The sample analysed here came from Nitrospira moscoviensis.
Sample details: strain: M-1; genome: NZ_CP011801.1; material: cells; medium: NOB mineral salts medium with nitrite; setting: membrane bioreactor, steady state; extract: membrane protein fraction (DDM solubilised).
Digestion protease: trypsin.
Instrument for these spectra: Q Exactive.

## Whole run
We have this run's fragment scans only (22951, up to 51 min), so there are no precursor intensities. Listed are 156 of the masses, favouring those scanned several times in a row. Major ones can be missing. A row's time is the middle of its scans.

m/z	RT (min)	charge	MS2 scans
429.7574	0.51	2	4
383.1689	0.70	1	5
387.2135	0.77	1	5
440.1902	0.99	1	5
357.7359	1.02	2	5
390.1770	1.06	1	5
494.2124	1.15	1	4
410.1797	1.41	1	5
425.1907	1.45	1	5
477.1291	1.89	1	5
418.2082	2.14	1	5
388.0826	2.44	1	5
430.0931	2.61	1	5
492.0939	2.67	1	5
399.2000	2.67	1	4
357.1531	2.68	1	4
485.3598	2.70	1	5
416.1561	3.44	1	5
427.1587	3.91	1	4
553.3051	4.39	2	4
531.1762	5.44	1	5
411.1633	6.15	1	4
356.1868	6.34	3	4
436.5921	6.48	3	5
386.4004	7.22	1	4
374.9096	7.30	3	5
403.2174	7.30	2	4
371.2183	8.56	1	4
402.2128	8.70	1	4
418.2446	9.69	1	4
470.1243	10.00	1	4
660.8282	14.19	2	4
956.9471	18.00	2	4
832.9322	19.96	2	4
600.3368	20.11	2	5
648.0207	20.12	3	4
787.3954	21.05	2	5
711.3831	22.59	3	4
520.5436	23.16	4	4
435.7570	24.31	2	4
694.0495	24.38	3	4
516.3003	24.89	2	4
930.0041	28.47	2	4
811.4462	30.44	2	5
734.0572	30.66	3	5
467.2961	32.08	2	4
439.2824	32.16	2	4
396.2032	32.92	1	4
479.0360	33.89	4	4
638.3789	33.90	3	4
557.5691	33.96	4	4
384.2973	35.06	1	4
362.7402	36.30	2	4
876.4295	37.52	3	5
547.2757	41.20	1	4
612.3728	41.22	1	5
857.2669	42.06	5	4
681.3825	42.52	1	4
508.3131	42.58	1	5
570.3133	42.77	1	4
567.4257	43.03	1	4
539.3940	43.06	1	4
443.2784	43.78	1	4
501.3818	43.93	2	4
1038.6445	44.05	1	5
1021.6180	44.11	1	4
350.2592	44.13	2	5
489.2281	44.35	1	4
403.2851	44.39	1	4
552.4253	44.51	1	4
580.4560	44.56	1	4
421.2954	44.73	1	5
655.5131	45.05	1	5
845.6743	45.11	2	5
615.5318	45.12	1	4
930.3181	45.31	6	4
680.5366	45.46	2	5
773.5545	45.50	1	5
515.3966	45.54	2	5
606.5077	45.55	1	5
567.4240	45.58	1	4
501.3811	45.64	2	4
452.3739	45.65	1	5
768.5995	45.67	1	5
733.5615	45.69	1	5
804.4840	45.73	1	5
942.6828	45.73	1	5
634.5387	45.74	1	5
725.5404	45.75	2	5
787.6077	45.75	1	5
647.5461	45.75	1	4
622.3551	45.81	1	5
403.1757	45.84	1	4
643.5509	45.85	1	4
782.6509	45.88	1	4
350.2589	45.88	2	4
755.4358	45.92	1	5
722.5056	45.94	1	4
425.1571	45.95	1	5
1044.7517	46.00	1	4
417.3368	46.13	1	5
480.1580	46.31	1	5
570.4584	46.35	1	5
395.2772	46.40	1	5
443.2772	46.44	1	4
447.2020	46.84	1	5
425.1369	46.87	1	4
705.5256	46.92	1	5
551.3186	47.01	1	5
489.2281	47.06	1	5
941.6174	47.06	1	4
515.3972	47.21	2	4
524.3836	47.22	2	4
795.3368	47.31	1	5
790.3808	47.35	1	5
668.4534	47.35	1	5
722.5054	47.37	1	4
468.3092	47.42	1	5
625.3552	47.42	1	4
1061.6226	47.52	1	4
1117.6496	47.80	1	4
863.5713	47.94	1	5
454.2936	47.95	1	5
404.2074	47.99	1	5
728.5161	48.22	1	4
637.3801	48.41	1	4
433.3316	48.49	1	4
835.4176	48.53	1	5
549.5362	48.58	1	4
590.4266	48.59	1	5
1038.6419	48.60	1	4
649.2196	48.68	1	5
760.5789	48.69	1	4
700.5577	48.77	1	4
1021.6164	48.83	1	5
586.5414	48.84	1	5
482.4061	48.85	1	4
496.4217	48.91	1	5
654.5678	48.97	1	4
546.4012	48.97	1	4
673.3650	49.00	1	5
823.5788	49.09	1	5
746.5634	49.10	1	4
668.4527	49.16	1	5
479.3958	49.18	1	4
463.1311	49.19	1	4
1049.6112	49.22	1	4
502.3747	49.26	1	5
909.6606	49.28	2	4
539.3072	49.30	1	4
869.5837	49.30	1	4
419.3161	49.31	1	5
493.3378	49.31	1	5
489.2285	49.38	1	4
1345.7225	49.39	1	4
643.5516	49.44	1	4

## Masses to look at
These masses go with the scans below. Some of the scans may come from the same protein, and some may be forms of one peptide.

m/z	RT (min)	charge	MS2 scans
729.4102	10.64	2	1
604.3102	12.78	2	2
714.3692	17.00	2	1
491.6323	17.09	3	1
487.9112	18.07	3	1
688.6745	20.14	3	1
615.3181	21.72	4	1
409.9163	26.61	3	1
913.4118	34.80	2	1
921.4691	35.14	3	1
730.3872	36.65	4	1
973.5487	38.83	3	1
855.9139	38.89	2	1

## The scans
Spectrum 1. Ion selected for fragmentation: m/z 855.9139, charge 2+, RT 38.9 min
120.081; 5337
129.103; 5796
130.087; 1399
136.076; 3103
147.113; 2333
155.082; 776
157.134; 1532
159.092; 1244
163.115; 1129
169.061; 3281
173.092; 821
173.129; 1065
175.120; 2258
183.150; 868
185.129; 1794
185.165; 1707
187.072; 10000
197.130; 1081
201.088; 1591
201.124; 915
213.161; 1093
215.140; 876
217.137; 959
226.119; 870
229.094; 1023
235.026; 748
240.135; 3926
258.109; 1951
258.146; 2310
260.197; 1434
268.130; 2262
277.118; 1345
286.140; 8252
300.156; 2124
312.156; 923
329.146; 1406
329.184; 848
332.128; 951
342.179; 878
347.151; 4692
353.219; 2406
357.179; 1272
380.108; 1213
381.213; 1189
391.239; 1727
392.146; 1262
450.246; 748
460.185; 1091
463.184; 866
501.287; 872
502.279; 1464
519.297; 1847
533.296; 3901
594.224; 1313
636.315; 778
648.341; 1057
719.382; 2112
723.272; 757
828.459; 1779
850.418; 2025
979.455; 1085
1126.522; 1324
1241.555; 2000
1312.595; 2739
Assignments: y1+ +K = 147.113; y2+ +L = 260.197; y3+ +M = 391.239; y4+ +Q = 519.297; y5+ +E = 648.341; y6+ +A = 719.382; y7+ +M = 850.418; y8+ +E = 979.455; y9+ +F = 1126.522; y10+ +D = 1241.555; y11+ +A = 1312.595; b2+ +EG = 187.072; b3+ +V = 286.140; y1-H2O+ = 129.103; y1-NH3+ = 130.087; y4-H2O+ = 501.287; b2-H2O+ = 169.061; b3-H2O+ = 268.130; b4-H2O+ = 381.213; a3+ = 258.146; IA-CO internal = 157.134; AE-CO internal = 173.092; IA internal = 185.129; VI-CO internal = 185.165; AE internal = 201.088; VI internal = 213.161; EQ internal = 258.109; FE internal = 277.118; IAD internal = 300.156; AEQ internal = 329.146; EMA internal = 332.128; DFE internal = 392.146; MAEQ internal = 460.185; ADFE internal = 463.184; imm. F = 120.081
Interpretation: EGVIADFEMAEQMLK
Probability correct: 99%

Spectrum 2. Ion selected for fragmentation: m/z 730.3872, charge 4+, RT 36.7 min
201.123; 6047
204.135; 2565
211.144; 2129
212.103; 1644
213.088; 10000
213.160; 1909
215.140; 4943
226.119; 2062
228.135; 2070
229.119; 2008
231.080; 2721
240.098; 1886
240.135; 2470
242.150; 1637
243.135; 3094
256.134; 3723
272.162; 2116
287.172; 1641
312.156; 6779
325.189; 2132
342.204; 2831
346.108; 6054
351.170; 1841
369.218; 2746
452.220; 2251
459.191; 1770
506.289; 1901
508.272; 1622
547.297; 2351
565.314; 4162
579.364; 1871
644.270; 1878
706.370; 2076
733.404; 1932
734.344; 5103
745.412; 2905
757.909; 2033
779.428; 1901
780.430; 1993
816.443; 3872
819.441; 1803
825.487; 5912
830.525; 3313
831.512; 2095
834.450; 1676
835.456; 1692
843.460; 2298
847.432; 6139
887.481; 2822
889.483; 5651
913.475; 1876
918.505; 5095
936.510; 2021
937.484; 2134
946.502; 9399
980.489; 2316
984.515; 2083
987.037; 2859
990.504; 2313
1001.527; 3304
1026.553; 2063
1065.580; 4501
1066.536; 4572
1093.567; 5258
Assignments: y2+ +GK = 204.135; y3+ +M[Oxidation] = 351.170; y4+ +T = 452.220; y8+ = 889.483; y9+ +H = 1026.553; y13++ = 757.909; y16++ +PDV = 913.475; b6+ = 734.344; b7+ +L = 847.432; b8+ +V = 946.502; b9+ +F = 1093.567; b9++ = 547.297; y3-CH4SO+ = 287.172; y8-CH4SO+ = 825.487; a7+ = 819.441; a8+ = 918.505; a9+ = 1065.580; PDV internal = 312.156; PQV internal = 325.189; ELV internal = 342.204
Interpretation: IYDRGELVFPDVIEVFHPQVITM[Oxidation]GK
Probability correct: 90%

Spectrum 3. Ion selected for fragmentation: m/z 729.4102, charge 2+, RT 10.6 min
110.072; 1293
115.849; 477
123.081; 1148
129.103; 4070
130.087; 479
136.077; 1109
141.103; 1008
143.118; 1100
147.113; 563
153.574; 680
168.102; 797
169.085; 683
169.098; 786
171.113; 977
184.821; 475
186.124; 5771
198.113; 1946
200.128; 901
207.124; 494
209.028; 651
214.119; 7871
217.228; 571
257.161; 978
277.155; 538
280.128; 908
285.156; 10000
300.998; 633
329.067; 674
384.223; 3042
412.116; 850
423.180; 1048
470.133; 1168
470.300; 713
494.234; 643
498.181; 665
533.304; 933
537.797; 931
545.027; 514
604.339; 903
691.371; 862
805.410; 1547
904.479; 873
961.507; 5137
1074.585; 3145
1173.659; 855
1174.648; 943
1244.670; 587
Assignments: y1+ +K = 147.113; y5+ = 533.304; y6+ +A = 604.339; y7+ +S = 691.371; y8+ +N = 805.410; y9+ +V = 904.479; y10+ +G = 961.507; y11+ +I = 1074.585; y11++ = 537.797; y12+ +V = 1173.659; b2+ +NV = 214.119; b3+ +A = 285.156; b4+ +V = 384.223; y1-H2O+ = 129.103; y1-NH3+ = 130.087; a2+ = 186.124; a3+ = 257.161; VA-CO internal = 143.118; VA internal = 171.113
Interpretation: NVAVIGVNSAGNSKK
Probability correct: 99%

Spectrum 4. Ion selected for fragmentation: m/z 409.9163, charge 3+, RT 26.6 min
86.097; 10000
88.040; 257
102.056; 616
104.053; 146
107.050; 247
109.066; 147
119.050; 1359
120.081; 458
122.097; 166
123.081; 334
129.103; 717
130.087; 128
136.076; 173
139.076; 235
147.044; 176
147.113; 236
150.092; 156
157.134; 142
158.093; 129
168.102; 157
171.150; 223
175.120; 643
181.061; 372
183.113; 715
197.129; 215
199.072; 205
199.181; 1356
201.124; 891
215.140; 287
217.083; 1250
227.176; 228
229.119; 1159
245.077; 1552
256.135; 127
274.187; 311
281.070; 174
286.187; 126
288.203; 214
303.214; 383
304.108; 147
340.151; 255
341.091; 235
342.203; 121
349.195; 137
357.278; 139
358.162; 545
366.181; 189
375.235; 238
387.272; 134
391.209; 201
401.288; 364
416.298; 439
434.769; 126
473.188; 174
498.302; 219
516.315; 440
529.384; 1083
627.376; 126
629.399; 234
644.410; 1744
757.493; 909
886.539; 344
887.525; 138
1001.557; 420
Assignments: y1+ +K = 147.113; y2+ +R = 303.214; y3+ +L = 416.298; y4+ +L = 529.384; y5+ +D = 644.410; y6+ +L = 757.493; y7+ +E = 886.539; y8+ +D = 1001.557; b2+ +IL = 227.176; b3+ +D = 342.203; y1-H2O+ = 129.103; y1-NH3+ = 130.087; y2-NH3+ = 286.187; y7-H2O++ = 434.769; a2+ = 199.181; LD-CO internal = 201.124; DE-CO internal = 217.083; LD internal = 229.119; DE internal = 245.077; LDE-H2O internal = 340.151; LDE internal = 358.162; DELD internal = 473.188; DLLR internal = 498.302; imm. L/I = 86.097; imm. D = 88.040; imm. E = 102.056
Interpretation: ILDELDLLRK
Probability correct: 99%

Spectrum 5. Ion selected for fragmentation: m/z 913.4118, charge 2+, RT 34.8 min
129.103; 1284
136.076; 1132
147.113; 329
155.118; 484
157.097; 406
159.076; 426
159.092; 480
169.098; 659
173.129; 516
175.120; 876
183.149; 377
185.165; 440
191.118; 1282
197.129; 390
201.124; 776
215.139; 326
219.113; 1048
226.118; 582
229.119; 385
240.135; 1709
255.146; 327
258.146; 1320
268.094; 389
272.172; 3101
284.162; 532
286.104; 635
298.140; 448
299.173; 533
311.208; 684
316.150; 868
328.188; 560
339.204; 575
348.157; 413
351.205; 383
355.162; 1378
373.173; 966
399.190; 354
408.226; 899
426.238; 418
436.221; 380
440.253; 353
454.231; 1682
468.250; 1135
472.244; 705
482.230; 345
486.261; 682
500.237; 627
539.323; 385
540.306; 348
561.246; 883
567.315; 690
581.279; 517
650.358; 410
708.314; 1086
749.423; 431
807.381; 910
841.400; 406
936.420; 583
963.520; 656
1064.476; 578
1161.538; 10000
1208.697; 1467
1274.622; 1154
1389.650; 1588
Assignments: -
Interpretation: no peptide assigned

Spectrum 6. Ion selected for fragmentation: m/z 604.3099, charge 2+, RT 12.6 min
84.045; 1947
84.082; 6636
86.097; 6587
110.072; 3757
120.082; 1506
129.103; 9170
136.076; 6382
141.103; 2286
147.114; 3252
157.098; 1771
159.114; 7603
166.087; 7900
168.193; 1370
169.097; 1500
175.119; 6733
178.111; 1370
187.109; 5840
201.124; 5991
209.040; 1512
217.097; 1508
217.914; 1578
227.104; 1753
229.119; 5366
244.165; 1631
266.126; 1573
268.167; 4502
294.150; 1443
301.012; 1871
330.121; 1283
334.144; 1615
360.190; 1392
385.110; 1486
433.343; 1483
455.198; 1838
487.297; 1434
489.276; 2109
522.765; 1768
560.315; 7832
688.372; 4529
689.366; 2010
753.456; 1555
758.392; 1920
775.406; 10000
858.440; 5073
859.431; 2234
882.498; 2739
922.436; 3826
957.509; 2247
Assignments: y1+ +R = 175.119; y4+ +NSL = 489.276; y5+ +A = 560.315; y6+ +Q = 688.372; y7+ +S = 775.406; y8+ +M[Oxidation] = 922.436; b2+ +VS = 187.109; y8-CH4SO+ = 858.440; y9-CH4SO+ = 957.509; b2-H2O+ = 169.097; b3-H2O+ = 268.167; a2+ = 159.114; SVM[Oxidation] internal = 334.144; imm. Q-NH3 = 84.045; imm. L/I = 86.097
Interpretation: VSVM[Oxidation]SQANSLR
Probability correct: 99%

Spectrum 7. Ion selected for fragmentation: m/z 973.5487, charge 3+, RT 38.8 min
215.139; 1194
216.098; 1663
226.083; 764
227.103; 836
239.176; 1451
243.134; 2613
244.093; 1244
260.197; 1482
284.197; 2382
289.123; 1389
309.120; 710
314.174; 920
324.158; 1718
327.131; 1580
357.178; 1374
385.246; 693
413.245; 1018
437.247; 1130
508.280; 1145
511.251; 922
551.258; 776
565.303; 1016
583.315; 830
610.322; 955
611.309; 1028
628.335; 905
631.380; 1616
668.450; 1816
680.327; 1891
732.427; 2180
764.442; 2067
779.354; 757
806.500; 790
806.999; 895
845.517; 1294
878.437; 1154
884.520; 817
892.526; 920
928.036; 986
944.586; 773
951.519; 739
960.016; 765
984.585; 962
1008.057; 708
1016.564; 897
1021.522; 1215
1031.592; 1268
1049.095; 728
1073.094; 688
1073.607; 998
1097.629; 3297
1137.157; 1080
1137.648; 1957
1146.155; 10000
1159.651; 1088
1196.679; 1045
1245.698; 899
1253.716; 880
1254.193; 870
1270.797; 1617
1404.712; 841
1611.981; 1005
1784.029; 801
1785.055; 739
Assignments: y2+ +LK = 260.197; y7+ = 631.380; y8+ +T = 732.427; y9+ +L = 845.517; y10+ +V = 944.586; y13+ +RGI = 1270.797; y16+ +IID = 1611.981; y16++ = 806.500; y18+ +GD = 1784.029; y18++ = 892.526; y19++ +A = 928.036; y20++ +L = 984.585; y21++ +E = 1049.095; y22++ +P = 1097.629; y23++ +P = 1146.155; y24++ +T = 1196.679; y25++ +N = 1253.716; b3+ +VAL = 284.197; b4+ +E = 413.245; b6+ +NT = 628.335; y23-H2O++ = 1137.157; y23-NH3++ = 1137.648; b6-H2O+ = 610.322; b6-NH3+ = 611.309; a4+ = 385.246; LT internal = 215.139; NT internal = 216.098; EN-H2O internal = 226.083; PE internal = 227.103; LE internal = 243.134; EN internal = 244.093; ALE internal = 314.174; PPE internal = 324.158; LEN internal = 357.178; PPELA internal = 508.280; PPELAG internal = 565.303; y16++ M+1 = 806.999
Interpretation: VALENTPPELAGDIIDRGIVLTGGGSLLK
Probability correct: 99%

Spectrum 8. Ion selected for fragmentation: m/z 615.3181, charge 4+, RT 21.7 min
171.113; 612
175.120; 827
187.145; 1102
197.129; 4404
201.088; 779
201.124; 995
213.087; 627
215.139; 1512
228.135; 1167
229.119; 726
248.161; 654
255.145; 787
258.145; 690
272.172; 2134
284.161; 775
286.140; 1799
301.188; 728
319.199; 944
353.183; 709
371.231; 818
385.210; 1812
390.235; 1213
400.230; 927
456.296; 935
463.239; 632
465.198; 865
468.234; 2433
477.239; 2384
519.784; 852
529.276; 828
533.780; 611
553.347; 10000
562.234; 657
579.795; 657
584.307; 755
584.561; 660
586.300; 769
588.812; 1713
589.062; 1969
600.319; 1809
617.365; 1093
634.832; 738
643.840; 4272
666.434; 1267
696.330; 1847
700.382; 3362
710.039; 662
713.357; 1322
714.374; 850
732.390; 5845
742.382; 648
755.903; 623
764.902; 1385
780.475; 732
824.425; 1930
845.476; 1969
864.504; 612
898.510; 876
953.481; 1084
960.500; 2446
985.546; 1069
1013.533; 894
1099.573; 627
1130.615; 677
Assignments: -
Interpretation: no confident match

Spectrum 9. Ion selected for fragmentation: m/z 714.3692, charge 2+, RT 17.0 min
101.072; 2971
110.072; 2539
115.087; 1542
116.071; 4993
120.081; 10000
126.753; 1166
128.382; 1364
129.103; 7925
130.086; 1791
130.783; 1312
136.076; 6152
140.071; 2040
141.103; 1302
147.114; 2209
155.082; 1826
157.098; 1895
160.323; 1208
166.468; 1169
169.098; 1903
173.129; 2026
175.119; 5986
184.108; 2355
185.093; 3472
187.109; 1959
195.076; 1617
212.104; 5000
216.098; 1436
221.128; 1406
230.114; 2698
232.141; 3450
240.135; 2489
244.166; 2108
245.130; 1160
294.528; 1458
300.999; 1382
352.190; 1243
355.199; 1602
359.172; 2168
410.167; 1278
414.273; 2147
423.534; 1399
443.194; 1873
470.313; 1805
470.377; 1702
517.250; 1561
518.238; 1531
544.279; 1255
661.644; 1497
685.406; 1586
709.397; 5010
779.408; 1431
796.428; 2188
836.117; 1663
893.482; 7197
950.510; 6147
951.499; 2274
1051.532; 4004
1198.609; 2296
Assignments: y1+ +P = 116.071; y2+ +A = 187.109; y4+ +PA = 355.199; y7+ +PTR = 709.397; y8+ +S = 796.428; y9+ +P = 893.482; y10+ +G = 950.510; y12+ +FT = 1198.609; b2+ +QT = 230.114; y2-H2O+ = 169.098; y3-H2O+ = 240.135; y8-NH3+ = 779.408; b2-H2O+ = 212.104; b3-H2O+ = 359.172; b5-H2O+ = 517.250; a1+ = 101.072; imm. F = 120.081
Interpretation: QTFTGPSPTRPAAP
Probability correct: 99%

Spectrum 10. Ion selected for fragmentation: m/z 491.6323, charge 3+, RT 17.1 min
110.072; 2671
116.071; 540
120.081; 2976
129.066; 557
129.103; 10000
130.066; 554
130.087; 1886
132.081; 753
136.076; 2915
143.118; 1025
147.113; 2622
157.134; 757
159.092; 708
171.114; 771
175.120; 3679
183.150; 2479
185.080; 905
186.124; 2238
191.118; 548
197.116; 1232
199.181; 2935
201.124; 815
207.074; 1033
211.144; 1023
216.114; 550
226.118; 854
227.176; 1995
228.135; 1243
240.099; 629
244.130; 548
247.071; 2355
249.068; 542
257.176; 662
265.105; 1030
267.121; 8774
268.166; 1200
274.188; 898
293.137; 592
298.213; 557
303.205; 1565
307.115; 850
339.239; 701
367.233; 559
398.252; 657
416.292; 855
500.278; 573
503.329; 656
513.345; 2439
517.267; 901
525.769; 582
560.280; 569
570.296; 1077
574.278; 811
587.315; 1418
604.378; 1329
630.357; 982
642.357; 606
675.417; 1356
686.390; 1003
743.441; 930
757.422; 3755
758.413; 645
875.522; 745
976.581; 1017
Assignments: y1+ +R = 175.120; y3+ +LK = 416.292; y4+ +S = 503.329; y5+ +T = 604.378; y6+ +A = 675.417; y8+ +SI = 875.522; y9+ +T = 976.581; b2+ +GK = 186.124
Interpretation: GKTPLTSIATSLKR
Probability correct: 90%

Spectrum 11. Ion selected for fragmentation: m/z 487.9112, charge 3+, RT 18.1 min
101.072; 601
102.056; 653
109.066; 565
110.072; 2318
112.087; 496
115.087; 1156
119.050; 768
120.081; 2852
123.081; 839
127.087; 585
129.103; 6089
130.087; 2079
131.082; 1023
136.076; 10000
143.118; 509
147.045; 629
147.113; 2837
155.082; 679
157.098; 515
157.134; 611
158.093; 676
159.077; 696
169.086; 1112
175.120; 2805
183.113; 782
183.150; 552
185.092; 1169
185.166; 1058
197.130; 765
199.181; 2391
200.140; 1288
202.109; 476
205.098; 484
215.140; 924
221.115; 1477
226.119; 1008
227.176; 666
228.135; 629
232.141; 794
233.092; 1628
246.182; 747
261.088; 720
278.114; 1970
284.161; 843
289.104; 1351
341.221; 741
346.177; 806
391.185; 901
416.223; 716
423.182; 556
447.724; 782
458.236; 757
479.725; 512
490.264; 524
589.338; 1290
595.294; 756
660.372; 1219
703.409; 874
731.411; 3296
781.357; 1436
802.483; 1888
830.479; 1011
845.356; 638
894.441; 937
Assignments: y1+ +R = 175.120; y7+ = 845.356; y7++ = 423.182; y8++ +I = 479.725; b2+ +YN = 278.114; y1-NH3+ = 158.093; y4-CH4SO+ = 458.236; y5-CH4SO+ = 595.294; y7-CH4SO+ = 781.357; y7-CH4SO++ = 391.185; y8-CH4SO+ = 894.441; y8-CH4SO++ = 447.724; b2-NH3+ = 261.088; NLL internal = 341.221; imm. E = 102.056; imm. H = 110.072; imm. R-NH3 = 112.087; imm. Y = 136.076
Interpretation: YNLLIGEHM[Oxidation]AER
Probability correct: 90%

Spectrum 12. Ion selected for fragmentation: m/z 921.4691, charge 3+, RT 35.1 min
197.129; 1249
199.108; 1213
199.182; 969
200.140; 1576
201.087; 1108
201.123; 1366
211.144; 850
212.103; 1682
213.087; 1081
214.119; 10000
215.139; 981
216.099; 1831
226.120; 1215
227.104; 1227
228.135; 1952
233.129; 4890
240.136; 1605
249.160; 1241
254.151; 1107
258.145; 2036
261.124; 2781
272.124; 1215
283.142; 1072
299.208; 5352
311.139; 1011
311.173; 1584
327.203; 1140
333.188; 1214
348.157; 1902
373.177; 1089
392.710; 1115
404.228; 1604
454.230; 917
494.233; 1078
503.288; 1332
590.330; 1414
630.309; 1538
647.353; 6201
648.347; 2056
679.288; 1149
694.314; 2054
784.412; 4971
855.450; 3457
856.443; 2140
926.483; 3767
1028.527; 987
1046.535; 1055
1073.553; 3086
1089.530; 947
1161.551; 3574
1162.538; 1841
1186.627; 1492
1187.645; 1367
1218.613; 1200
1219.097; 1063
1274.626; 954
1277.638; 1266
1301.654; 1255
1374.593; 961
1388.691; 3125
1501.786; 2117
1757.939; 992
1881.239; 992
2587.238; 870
Assignments: -
Interpretation: unidentified

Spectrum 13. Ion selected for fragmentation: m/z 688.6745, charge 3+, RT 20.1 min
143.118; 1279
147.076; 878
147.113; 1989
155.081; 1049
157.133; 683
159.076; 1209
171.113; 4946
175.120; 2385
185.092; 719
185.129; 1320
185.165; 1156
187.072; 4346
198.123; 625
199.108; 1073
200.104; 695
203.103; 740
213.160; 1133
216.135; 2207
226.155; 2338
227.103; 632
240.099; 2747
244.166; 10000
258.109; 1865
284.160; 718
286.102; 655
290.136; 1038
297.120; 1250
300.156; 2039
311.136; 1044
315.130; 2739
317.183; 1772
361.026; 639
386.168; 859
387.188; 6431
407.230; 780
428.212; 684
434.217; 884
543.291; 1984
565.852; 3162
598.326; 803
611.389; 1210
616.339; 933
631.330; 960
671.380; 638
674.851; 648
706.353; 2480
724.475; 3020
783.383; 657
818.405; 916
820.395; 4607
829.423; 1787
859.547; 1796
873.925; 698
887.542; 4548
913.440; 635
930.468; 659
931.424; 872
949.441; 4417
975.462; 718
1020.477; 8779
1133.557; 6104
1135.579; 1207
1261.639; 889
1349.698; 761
Assignments: y3+ +PSS = 290.136; y4+ +P = 387.188; y5+ +R = 543.291; y6+ +Y = 706.353; y7+ +N = 820.395; y8+ +E = 949.441; y9+ +A = 1020.477; y10+ +L = 1133.557; y11+ +K = 1261.639; y11++ = 631.330; y12++ +S = 674.851; y15++ +ADT = 818.405; y18++ +GEQ = 975.462; b2+ +LG = 171.113; b3+ +E = 300.156; b4+ +Q = 428.212; b9+ = 930.468; y8-H2O+ = 931.424; y16-NH3++ = 873.925; b9-NH3+ = 913.440; a2+ = 143.118; LA-CO internal = 157.133; GE-CO internal = 159.076; PS internal = 185.092; LA internal = 185.129; GE internal = 187.072; SK-H2O internal = 198.123; QA internal = 200.104; SK internal = 216.135; EQ-H2O internal = 240.099; EQ internal = 258.109; GEQ-H2O internal = 297.120; GEQ internal = 315.130; TSK internal = 317.183; GEQA internal = 386.168; NYR internal = 434.217
Interpretation: LGEQADTSKLAENYRPPSS with an M+1 precursor
Probability correct: 99%

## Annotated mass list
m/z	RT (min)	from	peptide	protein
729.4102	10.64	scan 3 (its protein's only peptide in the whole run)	NVAVIGVNSAGNSKK	Putative Thiol:disulfide interchange protein DsbE (A0A0K2G9X7) (rests on one peptide)
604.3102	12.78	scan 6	VSVM[Oxidation]SQANSLR	mreB
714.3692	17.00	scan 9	QTFTGPSPTRPAAP	Nuclear transport factor 2 family protein (A0A0K2GIX1)
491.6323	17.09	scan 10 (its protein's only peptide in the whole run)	GKTPLTSIATSLKR	HTH HARE-type domain-containing protein (A0A0K2G697) (rests on one peptide)
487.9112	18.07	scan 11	YNLLIGEHM[Oxidation]AER	mreB
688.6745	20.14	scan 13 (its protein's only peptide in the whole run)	LGEQADTSKLAENYRPPSS with an M+1 precursor	Putative Fe(2+)-trafficking protein YggX (A0A0K2GB59) (rests on one peptide)
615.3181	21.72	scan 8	unlabelled	-
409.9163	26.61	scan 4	ILDELDLLRK	mreB
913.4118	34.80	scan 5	unlabelled	-
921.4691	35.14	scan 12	unlabelled	-
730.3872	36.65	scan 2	IYDRGELVFPDVIEVFHPQVITM[Oxidation]GK	porC
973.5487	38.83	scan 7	VALENTPPELAGDIIDRGIVLTGGGSLLK	mreB
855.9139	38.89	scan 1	EGVIADFEMAEQMLK	mreB

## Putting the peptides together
- Scans 1, 4, 6, 7 and 11: 5 peptides of Cell shape-determining protein MreB (mreB, A0A0K2G8L5). These scans cover residues 76-90, 203-214, 270-298 and 329-349 of its 349 residues.